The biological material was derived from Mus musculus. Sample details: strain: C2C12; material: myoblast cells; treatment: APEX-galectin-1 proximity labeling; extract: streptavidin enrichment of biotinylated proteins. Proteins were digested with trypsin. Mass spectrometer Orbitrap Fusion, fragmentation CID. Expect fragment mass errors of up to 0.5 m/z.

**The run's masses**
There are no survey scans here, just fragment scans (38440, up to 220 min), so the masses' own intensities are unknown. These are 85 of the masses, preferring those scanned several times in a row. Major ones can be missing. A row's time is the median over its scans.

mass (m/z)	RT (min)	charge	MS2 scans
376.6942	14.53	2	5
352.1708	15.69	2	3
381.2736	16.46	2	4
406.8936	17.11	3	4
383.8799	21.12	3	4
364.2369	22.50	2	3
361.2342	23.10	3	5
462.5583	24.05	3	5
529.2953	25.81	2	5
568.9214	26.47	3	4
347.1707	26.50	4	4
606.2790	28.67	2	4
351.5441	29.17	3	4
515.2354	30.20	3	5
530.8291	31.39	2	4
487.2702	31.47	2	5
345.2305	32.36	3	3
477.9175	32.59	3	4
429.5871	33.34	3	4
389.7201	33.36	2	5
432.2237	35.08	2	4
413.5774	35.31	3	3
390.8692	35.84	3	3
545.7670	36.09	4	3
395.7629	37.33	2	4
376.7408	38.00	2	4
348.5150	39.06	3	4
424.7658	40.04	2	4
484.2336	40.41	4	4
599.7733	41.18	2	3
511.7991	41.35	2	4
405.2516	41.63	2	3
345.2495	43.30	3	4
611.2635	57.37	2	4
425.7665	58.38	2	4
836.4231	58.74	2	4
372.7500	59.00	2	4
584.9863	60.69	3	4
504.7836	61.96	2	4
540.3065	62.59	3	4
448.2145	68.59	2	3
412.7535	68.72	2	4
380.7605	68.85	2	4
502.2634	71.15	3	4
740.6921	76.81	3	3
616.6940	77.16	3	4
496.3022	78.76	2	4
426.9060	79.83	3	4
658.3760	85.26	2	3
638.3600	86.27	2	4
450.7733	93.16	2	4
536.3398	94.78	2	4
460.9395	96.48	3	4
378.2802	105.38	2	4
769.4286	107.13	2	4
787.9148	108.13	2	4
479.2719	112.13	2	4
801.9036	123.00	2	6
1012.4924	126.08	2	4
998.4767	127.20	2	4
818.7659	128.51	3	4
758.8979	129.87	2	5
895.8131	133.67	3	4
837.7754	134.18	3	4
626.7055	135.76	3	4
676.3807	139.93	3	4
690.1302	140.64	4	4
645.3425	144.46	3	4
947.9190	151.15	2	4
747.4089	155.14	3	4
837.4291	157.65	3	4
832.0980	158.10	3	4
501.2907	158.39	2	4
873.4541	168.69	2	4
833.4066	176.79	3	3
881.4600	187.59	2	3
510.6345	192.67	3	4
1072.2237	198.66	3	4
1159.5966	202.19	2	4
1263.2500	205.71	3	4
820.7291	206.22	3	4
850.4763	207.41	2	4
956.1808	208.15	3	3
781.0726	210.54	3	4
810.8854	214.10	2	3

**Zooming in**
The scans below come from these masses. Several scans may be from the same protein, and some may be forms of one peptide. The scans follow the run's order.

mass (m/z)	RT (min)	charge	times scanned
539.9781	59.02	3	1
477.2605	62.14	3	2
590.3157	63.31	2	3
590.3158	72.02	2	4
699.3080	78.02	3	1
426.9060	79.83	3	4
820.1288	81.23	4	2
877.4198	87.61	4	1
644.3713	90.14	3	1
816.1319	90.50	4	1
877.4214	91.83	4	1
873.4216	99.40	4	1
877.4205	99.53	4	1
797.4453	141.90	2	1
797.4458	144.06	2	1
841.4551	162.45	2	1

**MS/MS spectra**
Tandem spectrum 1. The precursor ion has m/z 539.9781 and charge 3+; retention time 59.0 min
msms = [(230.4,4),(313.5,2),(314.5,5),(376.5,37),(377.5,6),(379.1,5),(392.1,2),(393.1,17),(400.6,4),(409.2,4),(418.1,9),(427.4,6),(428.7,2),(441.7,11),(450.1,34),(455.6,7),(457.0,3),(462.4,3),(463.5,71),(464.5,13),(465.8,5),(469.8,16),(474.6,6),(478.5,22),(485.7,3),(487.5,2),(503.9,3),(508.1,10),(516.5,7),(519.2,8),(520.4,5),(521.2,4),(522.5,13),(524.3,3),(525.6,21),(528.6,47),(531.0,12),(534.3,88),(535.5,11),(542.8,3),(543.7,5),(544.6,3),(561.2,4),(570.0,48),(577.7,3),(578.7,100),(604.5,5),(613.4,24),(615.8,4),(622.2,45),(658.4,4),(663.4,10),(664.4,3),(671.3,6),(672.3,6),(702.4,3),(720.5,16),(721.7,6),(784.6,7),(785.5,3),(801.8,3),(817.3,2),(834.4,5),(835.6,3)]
Putative peptide: K[+229.1629]PSELNGEASK[+229.1629] (0.85); else [+229.1629]-KPSELNGEASK[+229.1629] (0.10)
Positional isomers that this scan does not fully resolve.
Explained peaks under the best match:
376.5 → y1
463.5 → y2
663.4 → y4
720.5 → y5
834.4 → y6
418.1 → y6++
671.3 → b4
784.6 → b5
393.1 → b5++
450.1 → b6++
478.5 → b7++
578.7 → b9++
622.2 → b10++
427.4 → a2
377.5 → y1 iso1
464.5 → y2 iso1
664.4 → y4 iso1
785.5 → b5 iso1
835.6 → y6 iso1

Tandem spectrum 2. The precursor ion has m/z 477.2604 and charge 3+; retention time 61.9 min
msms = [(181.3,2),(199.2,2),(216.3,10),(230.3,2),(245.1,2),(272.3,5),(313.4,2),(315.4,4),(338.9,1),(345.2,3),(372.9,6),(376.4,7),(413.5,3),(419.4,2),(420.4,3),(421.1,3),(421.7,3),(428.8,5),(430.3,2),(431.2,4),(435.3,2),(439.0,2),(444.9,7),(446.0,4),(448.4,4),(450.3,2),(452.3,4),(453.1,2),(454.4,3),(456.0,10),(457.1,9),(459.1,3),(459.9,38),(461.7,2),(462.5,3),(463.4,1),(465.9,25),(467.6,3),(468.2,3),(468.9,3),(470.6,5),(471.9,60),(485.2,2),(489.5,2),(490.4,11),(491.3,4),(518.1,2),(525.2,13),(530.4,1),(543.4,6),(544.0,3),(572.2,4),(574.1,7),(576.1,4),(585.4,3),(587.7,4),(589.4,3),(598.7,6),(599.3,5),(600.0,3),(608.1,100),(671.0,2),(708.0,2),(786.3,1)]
Putative peptide: SQEM[+15.9949]VHLVNK[+229.1629] (0.95)
Explained peaks:
376.4 → y1
490.4 → y2
589.4 → y3
420.4 → y5++
543.4 → y7++
608.1 → y8++
216.3 → b2
345.2 → b3
491.3 → y2 iso1

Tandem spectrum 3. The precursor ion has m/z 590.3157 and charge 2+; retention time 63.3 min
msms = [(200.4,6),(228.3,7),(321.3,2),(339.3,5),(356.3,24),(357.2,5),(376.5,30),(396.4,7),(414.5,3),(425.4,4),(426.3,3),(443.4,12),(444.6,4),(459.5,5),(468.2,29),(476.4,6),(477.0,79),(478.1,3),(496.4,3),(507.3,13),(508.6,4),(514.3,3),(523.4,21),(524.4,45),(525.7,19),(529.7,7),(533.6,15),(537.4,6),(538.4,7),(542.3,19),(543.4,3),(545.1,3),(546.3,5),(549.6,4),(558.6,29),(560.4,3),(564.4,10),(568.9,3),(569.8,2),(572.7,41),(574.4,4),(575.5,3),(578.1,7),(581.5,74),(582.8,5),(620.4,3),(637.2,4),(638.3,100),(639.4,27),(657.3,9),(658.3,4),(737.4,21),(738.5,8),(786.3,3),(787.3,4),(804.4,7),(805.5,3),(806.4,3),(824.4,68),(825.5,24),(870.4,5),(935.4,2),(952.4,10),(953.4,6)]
Putative peptide: NLQSVDM[+15.9949]K[+229.1629] (0.99)
Explained peaks:
523.4 → y2
638.3 → y3
737.4 → y4
824.4 → y5
952.4 → y6
477.0 → y6++
533.6 → y7++
356.3 → b3
542.3 → b5
657.3 → b6
804.4 → b7
620.4 → y3-H2O
806.4 → y5-H2O
339.3 → b3-NH3
786.3 → b7-H2O
787.3 → b7-NH3
524.4 → y7-H2O++ or b5-H2O
581.5 → prec-H2O++
357.2 → b3 iso1
543.4 → b5 iso1
639.4 → y3 iso1
658.3 → b6 iso1
738.5 → y4 iso1
805.5 → b7 iso1
825.5 → y5 iso1
953.4 → y6 iso1

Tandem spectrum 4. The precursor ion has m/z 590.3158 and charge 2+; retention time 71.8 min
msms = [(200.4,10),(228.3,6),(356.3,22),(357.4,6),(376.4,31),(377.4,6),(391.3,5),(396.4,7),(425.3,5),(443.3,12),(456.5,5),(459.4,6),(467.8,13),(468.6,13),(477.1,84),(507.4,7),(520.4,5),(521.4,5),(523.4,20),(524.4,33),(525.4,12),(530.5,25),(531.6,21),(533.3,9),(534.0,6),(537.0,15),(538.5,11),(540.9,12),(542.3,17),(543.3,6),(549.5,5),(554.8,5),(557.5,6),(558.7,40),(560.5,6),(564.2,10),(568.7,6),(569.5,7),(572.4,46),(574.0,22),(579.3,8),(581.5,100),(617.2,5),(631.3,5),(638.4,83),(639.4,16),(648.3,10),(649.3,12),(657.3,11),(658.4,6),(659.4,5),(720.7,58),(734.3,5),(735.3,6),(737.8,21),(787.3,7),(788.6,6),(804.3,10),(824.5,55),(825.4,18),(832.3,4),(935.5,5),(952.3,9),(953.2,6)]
The same precursor as scan 3, but 8 min later. Shared peaks include that scan's b5, b6, b7, y2, y3, y5, y6++ and y7++.
Putative peptide: NLQSVDM[+15.9949]K[+229.1629] (0.99)
Explained peaks:
376.4 → y1
523.4 → y2
638.4 → y3
824.5 → y5
477.1 → y6++
533.3 → y7++
228.3 → b2
356.3 → b3
443.3 → b4
542.3 → b5
657.3 → b6
804.3 → b7
935.5 → y6-NH3
467.8 → y6-H2O++
425.3 → b4-H2O
524.4 → b5-H2O
581.5 → prec-H2O++
357.4 → b3 iso1
377.4 → y1 iso1
543.3 → b5 iso1
825.4 → y5 iso1

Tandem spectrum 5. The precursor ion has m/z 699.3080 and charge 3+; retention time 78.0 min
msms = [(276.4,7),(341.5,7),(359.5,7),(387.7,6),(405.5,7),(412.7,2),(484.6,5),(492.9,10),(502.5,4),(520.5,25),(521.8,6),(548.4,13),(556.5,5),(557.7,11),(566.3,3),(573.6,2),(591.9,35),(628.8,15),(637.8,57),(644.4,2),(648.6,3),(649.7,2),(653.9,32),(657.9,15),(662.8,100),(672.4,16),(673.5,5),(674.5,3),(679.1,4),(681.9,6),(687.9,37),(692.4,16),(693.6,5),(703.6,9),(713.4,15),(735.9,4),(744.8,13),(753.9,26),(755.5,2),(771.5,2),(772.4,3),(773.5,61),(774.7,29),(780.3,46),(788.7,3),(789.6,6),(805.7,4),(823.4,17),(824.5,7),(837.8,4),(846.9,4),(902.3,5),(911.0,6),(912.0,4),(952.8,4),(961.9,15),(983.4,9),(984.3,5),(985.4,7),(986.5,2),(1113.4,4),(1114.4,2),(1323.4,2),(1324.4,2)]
Putative peptide: [+229.1629]-EPSETPDQC[+57.0215]MTADETR (0.99)
Explained peaks:
692.4 → y6
823.4 → y7
983.4 → y8
556.5 → y9++
672.4 → b4
773.5 → b5
1113.4 → b8
557.7 → b8++
911.0 → b14++
548.4 → b8-H2O++
780.3 → b12-H2O++
644.4 → a4
673.5 → b4 iso1
824.5 → y7 iso1
984.3 → y8 iso1
1114.4 → b8 iso1

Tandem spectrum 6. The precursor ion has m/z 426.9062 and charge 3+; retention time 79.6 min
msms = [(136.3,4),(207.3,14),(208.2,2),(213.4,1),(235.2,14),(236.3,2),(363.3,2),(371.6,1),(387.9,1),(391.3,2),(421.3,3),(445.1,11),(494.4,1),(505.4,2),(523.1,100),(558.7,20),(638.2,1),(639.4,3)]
Putative peptide: YAGVFHVEK[+229.1629] (0.99)
Explained peaks:
445.1 → y5++
523.1 → y7++
558.7 → y8++
235.2 → b2
391.3 → b4
207.3 → a2
421.3 → prec-H2O+++

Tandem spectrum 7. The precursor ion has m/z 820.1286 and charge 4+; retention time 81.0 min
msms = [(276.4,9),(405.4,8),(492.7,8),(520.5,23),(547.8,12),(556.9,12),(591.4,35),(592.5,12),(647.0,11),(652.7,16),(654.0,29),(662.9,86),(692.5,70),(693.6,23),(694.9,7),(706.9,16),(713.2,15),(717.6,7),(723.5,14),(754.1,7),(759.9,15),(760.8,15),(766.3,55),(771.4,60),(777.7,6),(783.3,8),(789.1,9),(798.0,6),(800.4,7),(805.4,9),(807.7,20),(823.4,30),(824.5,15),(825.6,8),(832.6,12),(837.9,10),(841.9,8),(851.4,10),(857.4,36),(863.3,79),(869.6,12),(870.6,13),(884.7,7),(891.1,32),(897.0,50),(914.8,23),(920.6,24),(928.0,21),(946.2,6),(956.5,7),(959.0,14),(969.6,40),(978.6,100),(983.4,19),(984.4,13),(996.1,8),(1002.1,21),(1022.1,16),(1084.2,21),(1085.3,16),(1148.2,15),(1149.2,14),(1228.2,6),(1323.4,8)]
Compared with scan 5, this peptide measures about 1181.58 Da heavier. Recurring here: that scan's y6 and y7. Moved by the same mass, divided by the ion's charge: that scan's b8++ to 1148.2 (b18++ here).
Putative peptide: SQEM[+15.9949]VHLVNK[+229.1629]EPSETPDQC[+57.0215]MTADETR (0.95)
Explained peaks:
276.4 → y2
405.4 → y3
520.5 → y4
692.5 → y6
823.4 → y7
713.2 → y12++
777.7 → y13++
869.6 → y15++
863.3 → b13++
652.7 → b15+++
1084.2 → b17++
723.5 → b17+++
1148.2 → b18++
1228.2 → b19++
591.4 → y5 or b5
693.6 → y6 iso1

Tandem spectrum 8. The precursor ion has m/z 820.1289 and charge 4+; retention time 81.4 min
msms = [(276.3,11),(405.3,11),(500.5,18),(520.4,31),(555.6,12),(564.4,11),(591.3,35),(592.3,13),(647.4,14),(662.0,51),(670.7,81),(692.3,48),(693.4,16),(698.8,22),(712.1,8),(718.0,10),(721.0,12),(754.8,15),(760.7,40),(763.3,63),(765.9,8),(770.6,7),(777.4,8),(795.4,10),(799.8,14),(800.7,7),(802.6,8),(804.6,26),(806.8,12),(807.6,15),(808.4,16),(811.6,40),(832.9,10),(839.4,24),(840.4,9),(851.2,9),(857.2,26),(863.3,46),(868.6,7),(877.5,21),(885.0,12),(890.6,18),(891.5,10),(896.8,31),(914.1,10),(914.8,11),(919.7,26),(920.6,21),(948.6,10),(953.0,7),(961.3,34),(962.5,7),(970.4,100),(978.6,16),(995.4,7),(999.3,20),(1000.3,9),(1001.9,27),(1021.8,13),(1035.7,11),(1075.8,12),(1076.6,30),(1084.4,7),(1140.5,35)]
Same precursor as scan 7 and at about the same time. A modification may sit on another residue here, which would move the fragments between the two sites. The peaks in common include that scan's y2, y3 and y6.
Putative peptide: SQEMVHLVNK[+229.1629]EPSETPDQC[+57.0215]M[+15.9949]TADETR (0.99)
Explained peaks:
276.3 → y2
405.3 → y3
591.3 → y5
692.3 → y6
839.4 → y7
999.3 → y8
721.0 → y12++
877.5 → y15++
1021.8 → y24+++
763.3 → b11++
811.6 → b12++
919.7 → b14++
970.4 → b15++
718.0 → b17+++
1140.5 → b18++
760.7 → b18+++
896.8 → b21+++
868.6 → y15-H2O++
592.3 → y5 iso1
693.4 → y6 iso1
840.4 → y7 iso1
1000.3 → y8 iso1

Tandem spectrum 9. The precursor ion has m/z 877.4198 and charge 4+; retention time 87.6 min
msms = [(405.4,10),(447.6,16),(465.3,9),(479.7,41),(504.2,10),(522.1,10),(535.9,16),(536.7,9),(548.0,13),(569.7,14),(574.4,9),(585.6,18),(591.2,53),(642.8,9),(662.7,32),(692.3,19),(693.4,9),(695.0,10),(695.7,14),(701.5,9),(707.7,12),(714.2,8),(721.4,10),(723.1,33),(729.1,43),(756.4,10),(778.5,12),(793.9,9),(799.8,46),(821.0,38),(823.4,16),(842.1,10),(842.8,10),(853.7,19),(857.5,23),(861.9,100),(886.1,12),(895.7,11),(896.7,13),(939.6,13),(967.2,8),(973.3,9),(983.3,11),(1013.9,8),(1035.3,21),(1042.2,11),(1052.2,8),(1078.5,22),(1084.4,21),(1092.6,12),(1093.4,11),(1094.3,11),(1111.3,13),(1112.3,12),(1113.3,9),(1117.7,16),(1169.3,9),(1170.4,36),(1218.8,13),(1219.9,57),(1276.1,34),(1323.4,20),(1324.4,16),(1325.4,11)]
Compared with scan 8, this peptide measures about 229.16 Da heavier. Recurring here: scan 8's y3, y5 and y6.
Putative peptide: [+229.1629]-SQEM[+15.9949]VHLVNK[+229.1629]EPSETPDQC[+57.0215]MTADETR (0.99)
Explained peaks:
405.4 → y3
591.2 → y5
692.3 → y6
823.4 → y7
983.3 → y8
1111.3 → y9
1323.4 → y11
662.7 → y11++
896.7 → y21+++
574.4 → b3
721.4 → b4
479.7 → b6++
535.9 → b7++
585.6 → b8++
1042.2 → b14++
1092.6 → b15++
729.1 → b15+++
799.8 → b17+++
821.0 → y14++ or b10++
693.4 → y6 iso1
1324.4 → y11 iso1

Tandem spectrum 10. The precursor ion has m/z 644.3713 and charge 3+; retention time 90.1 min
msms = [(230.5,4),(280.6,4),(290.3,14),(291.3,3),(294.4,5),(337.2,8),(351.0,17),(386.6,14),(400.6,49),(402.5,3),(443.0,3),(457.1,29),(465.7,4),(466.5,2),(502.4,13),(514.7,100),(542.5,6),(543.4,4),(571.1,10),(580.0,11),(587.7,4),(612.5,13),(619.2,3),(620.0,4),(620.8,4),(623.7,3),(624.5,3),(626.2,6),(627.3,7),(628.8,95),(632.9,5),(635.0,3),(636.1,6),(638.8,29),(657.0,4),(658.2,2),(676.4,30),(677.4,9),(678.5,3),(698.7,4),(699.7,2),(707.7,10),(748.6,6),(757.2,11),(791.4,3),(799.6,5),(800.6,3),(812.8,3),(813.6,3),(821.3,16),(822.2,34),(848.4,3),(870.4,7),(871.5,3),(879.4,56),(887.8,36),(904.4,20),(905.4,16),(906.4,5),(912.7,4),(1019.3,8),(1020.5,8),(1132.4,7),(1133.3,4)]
Putative peptide: [+229.1629]-K[+229.1629]LVINGGN[+0.9840]GTVEDR (0.95)
Explained peaks:
290.3 → y2
619.2 → y5
676.4 → y6
791.4 → y7
848.4 → y8
1019.3 → y10
294.4 → b1++
351.0 → b2++
799.6 → b3
400.6 → b3++
912.7 → b4
457.1 → b4++
571.1 → b7++
628.8 → b8++
657.0 → b9++
707.7 → b10++
757.2 → b11++
879.4 → b13++
638.8 → prec-H2O+++
677.4 → y6 iso1
800.6 → b3 iso1

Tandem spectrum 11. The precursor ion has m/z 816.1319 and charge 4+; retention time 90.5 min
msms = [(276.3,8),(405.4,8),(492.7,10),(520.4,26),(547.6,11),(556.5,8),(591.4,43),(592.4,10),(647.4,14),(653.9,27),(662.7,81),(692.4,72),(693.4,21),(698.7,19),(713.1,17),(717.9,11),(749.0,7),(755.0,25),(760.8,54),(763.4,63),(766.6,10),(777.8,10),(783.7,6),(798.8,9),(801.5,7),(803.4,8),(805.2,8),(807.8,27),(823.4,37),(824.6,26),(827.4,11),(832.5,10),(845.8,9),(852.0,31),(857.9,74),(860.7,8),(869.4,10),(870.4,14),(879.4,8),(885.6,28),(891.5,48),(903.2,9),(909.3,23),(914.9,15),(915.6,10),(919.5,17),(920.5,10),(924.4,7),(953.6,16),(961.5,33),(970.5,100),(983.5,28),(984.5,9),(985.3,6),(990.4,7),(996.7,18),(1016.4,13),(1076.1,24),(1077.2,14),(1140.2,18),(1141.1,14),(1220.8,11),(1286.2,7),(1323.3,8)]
Compared with scan 7, the neutral mass is about 15.99 Da lighter. Shared peaks include that scan's y2, y3, y4, y6, y7, y12++, y13++ and y15++. Moved by the same mass, divided by the ion's charge: that scan's b17++ to 1076.1, b17+++ to 717.9, b18++ to 1140.2.
Putative peptide: SQEMVHLVNK[+229.1629]EPSETPDQC[+57.0215]MTADETR (0.99)
Explained peaks:
276.3 → y2
405.4 → y3
520.4 → y4
591.4 → y5
692.4 → y6
823.4 → y7
983.5 → y8
556.5 → y9++
713.1 → y12++
777.8 → y13++
869.4 → y15++
1016.4 → y24+++
924.4 → b8
698.7 → b10++
763.4 → b11++
919.5 → b14++
970.5 → b15++
1076.1 → b17++
717.9 → b17+++
1140.2 → b18++
760.8 → b18+++
891.5 → b21+++
592.4 → y5 iso1
693.4 → y6 iso1
984.5 → y8 iso1

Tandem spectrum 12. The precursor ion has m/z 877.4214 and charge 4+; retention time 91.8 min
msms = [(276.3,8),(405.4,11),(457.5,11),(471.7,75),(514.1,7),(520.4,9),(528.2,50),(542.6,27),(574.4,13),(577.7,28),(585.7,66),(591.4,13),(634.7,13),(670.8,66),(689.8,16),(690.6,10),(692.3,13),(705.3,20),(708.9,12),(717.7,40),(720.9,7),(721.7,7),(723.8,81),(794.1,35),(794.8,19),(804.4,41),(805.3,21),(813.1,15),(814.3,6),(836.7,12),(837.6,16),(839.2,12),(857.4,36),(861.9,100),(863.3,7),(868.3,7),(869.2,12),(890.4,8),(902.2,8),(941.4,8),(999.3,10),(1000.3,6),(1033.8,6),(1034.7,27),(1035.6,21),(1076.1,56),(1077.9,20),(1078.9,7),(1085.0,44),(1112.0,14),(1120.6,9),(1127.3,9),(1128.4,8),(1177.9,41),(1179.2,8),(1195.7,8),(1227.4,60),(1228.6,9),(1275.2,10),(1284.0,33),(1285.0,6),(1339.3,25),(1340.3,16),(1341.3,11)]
The same precursor as scan 9, but 4 min later. A modification may sit on another residue here, which would move the fragments between the two sites. Shared peaks include that scan's b3, y3, y5 and y6.
Putative peptide: [+229.1629]-SQEMVHLVNK[+229.1629]EPSETPDQC[+57.0215]M[+15.9949]TADETR (0.99)
Explained peaks:
276.3 → y2
405.4 → y3
520.4 → y4
591.4 → y5
692.3 → y6
839.2 → y7
999.3 → y8
1127.3 → y9
1339.3 → y11
720.9 → y12++
1120.6 → y17++
1177.9 → y18++
1227.4 → y19++
1284.0 → y20++
574.4 → b3
705.3 → b4
804.4 → b5
941.4 → b6
471.7 → b6++
528.2 → b7++
634.7 → b9++
813.1 → b10++
689.8 → b14+++
1085.0 → b15++
723.8 → b15+++
794.1 → b17+++
890.4 → b19+++
1077.9 → b24+++
868.3 → y15-H2O++
805.3 → b5 iso1
1000.3 → y8 iso1
1128.4 → y9 iso1
1340.3 → y11 iso1

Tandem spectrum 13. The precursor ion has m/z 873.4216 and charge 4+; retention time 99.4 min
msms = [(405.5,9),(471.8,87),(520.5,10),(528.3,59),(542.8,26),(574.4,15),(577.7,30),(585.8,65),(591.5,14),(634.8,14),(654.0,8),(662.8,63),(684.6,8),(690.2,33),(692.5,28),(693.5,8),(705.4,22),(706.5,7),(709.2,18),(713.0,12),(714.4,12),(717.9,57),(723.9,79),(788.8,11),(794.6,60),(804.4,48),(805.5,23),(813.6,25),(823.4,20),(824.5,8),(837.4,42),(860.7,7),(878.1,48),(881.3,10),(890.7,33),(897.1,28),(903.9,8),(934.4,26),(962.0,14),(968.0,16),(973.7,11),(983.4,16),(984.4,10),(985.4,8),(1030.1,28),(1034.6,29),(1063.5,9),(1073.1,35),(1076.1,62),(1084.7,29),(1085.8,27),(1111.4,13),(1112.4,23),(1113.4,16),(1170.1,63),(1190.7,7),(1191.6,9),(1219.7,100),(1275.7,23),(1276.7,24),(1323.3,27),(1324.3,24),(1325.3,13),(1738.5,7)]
Relative to scan 11, this peptide measures about 229.16 Da heavier. Recurring here: that scan's y3, y5, y6, y7, y8 and y12++. Shifted by that mass, divided by the ion's charge: scan 11's b15++ to 1084.7, b17++ to 1190.7.
Putative peptide: [+229.1629]-SQEMVHLVNK[+229.1629]EPSETPDQC[+57.0215]MTADETR (0.99)
Explained peaks:
405.5 → y3
591.5 → y5
692.5 → y6
823.4 → y7
983.4 → y8
1111.4 → y9
1323.3 → y11
713.0 → y12++
1112.4 → y17++
1275.7 → y20++
574.4 → b3
705.4 → b4
804.4 → b5
577.7 → b8++
634.8 → b9++
1084.7 → b15++
1190.7 → b17++
693.5 → y6 iso1
706.5 → b4 iso1
805.5 → b5 iso1
824.5 → y7 iso1
984.4 → y8 iso1
1324.3 → y11 iso1

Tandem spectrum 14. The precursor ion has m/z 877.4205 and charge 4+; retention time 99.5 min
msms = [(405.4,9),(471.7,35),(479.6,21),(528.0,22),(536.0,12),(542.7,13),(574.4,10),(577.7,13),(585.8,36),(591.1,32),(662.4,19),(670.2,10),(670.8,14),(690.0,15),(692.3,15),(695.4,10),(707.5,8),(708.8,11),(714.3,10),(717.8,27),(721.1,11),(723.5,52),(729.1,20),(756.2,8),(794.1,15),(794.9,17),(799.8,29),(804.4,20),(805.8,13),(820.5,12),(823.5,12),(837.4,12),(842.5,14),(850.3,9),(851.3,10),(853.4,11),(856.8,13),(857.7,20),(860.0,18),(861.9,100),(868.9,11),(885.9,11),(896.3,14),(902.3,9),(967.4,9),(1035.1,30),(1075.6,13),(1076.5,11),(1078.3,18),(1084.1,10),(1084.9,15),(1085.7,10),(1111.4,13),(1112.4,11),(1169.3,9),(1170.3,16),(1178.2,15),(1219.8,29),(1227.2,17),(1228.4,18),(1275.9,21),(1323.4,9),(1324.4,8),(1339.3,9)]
The same precursor as scan 9, but 12 min later. The peaks in common include that scan's b8++, y3, y5, y6, y7, y9, y11 and y11++.
Putative peptide: [+229.1629]-SQEM[+15.9949]VHLVNK[+229.1629]EPSETPDQC[+57.0215]MTADETR (0.98)
Explained peaks:
405.4 → y3
591.1 → y5
692.3 → y6
823.5 → y7
1111.4 → y9
1323.4 → y11
662.4 → y11++
1275.9 → y20++
574.4 → b3
820.5 → b5
536.0 → b7++
585.8 → b8++
1112.4 → y9 iso1
1324.4 → y11 iso1

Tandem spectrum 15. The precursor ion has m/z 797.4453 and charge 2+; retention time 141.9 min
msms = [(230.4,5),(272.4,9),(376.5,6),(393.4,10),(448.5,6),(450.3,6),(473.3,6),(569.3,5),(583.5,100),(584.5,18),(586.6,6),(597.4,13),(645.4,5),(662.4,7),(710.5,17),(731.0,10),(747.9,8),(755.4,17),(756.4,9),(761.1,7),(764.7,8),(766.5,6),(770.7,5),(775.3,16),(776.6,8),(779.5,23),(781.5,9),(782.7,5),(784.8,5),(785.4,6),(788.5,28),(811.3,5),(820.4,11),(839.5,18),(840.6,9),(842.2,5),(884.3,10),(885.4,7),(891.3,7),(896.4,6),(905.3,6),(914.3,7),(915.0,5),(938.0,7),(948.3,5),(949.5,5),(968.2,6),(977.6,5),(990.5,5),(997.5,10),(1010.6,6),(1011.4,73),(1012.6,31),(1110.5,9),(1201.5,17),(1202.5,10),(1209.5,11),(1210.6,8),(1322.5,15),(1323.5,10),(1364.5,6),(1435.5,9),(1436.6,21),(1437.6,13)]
Putative peptide: [+229.1629]-YGFIEGN[+0.9840]VVIPR (0.99)
Explained peaks:
272.4 → y2
583.5 → y5
755.4 → y7
884.3 → y8
997.5 → y9
1201.5 → y11
393.4 → b1
450.3 → b2
597.4 → b3
710.5 → b4
839.5 → b5
896.4 → b6
1011.4 → b7
1110.5 → b8
1209.5 → b9
1322.5 → b10
569.3 → a3
811.3 → a5
788.5 → prec-H2O++
584.5 → y5 iso1
756.4 → y7 iso1
840.6 → b5 iso1
885.4 → y8 iso1
1012.6 → b7 iso1
1202.5 → y11 iso1
1210.6 → b9 iso1
1323.5 → b10 iso1

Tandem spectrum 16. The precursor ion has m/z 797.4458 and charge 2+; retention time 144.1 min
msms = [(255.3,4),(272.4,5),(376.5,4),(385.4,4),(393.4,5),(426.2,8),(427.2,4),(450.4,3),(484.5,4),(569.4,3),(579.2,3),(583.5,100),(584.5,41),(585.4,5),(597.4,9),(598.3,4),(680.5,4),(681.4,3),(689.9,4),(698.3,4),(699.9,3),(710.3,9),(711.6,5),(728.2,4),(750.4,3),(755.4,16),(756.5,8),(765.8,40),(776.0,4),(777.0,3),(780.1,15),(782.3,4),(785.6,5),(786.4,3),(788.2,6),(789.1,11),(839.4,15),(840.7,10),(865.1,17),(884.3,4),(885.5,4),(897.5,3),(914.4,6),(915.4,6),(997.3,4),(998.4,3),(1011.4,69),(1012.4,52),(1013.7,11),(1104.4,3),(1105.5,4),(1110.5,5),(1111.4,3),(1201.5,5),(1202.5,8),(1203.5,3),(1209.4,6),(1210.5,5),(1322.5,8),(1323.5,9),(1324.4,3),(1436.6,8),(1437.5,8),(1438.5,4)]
The same precursor as scan 15, but 2 min later. The peaks in common include scan 15's b7, b8, b9, b10, y5, y7, y8 and y11.
Putative peptide: [+229.1629]-YGFIEGN[+0.9840]VVIPR (0.99)
Explained peaks:
583.5 → y5
698.3 → y6
755.4 → y7
884.3 → y8
1201.5 → y11
597.4 → b3
710.3 → b4
839.4 → b5
1011.4 → b7
1110.5 → b8
1209.4 → b9
1322.5 → b10
579.2 → b3-H2O
569.4 → a3
584.5 → y5 iso1
598.3 → b3 iso1
756.5 → y7 iso1
1012.4 → b7 iso1
1111.4 → b8 iso1
1210.5 → b9 iso1

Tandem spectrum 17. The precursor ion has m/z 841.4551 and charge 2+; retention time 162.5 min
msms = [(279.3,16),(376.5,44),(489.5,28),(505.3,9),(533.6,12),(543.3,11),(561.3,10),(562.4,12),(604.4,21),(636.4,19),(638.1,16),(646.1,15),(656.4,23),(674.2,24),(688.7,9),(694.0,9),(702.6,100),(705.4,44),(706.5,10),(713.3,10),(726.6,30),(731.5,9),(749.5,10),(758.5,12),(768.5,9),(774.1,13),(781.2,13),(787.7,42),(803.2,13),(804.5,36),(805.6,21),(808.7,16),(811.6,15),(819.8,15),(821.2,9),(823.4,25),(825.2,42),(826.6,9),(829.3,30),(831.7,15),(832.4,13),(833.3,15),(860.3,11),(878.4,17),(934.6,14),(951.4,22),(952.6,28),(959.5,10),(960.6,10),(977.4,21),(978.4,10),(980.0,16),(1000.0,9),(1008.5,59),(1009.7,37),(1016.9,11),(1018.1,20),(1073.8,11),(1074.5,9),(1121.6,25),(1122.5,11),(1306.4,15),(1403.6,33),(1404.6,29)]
Putative peptide: TEC[+57.0215]GLLGFVTDLK[+229.1629] (0.99)
Explained peaks:
376.5 → y1
489.5 → y2
604.4 → y3
705.4 → y4
804.5 → y5
951.4 → y6
1008.5 → y7
1121.6 → y8
726.6 → y11++
674.2 → b6
731.5 → b7
878.4 → b8
977.4 → b9
1306.4 → b12
543.3 → b5-H2O
656.4 → b6-H2O
713.3 → b7-H2O
860.3 → b8-H2O
959.5 → b9-H2O
561.3 → b5 or y8++
832.4 → prec-H2O++
706.5 → y4 iso1
805.6 → y5 iso1
978.4 → b9 iso1
1122.5 → y8 iso1

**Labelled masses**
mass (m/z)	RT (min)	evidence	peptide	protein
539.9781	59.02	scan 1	K[+229.1629]PSELNGEASK[+229.1629] (site uncertain)	Cd44
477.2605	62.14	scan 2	SQEM[+15.9949]VHLVNK[+229.1629]	Cd44
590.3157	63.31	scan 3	NLQSVDM[+15.9949]K[+229.1629]	Cd44
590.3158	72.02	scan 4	NLQSVDM[+15.9949]K[+229.1629]	Cd44
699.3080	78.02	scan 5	[+229.1629]-EPSETPDQC[+57.0215]MTADETR	Cd44
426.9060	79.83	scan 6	YAGVFHVEK[+229.1629]	Cd44
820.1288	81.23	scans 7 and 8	SQEMVHLVNK[+229.1629]EPSETPDQC[+57.0215]M[+15.9949]TADETR	Cd44
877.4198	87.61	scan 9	[+229.1629]-SQEM[+15.9949]VHLVNK[+229.1629]EPSETPDQC[+57.0215]MTADETR	Cd44
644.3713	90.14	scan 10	[+229.1629]-K[+229.1629]LVINGGN[+0.9840]GTVEDR	Cd44
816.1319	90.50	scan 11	SQEMVHLVNK[+229.1629]EPSETPDQC[+57.0215]MTADETR	Cd44
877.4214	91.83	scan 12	[+229.1629]-SQEMVHLVNK[+229.1629]EPSETPDQC[+57.0215]M[+15.9949]TADETR	Cd44
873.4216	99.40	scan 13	[+229.1629]-SQEMVHLVNK[+229.1629]EPSETPDQC[+57.0215]MTADETR	Cd44
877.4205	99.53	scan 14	[+229.1629]-SQEM[+15.9949]VHLVNK[+229.1629]EPSETPDQC[+57.0215]MTADETR	Cd44
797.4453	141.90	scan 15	[+229.1629]-YGFIEGN[+0.9840]VVIPR	Cd44
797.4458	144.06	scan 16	[+229.1629]-YGFIEGN[+0.9840]VVIPR	Cd44
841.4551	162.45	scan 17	TEC[+57.0215]GLLGFVTDLK[+229.1629]	Atp2b4

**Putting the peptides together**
- Scans 1, 2, 3, 4, 5, 6, 7, 8, 9, 10, 11, 12, 13, 14, 15 and 16: 8 peptides of CD44 antigen (Cd44, P15379). These scans cover residues 32-40, 81-92 and 717-775 of its 778 residues.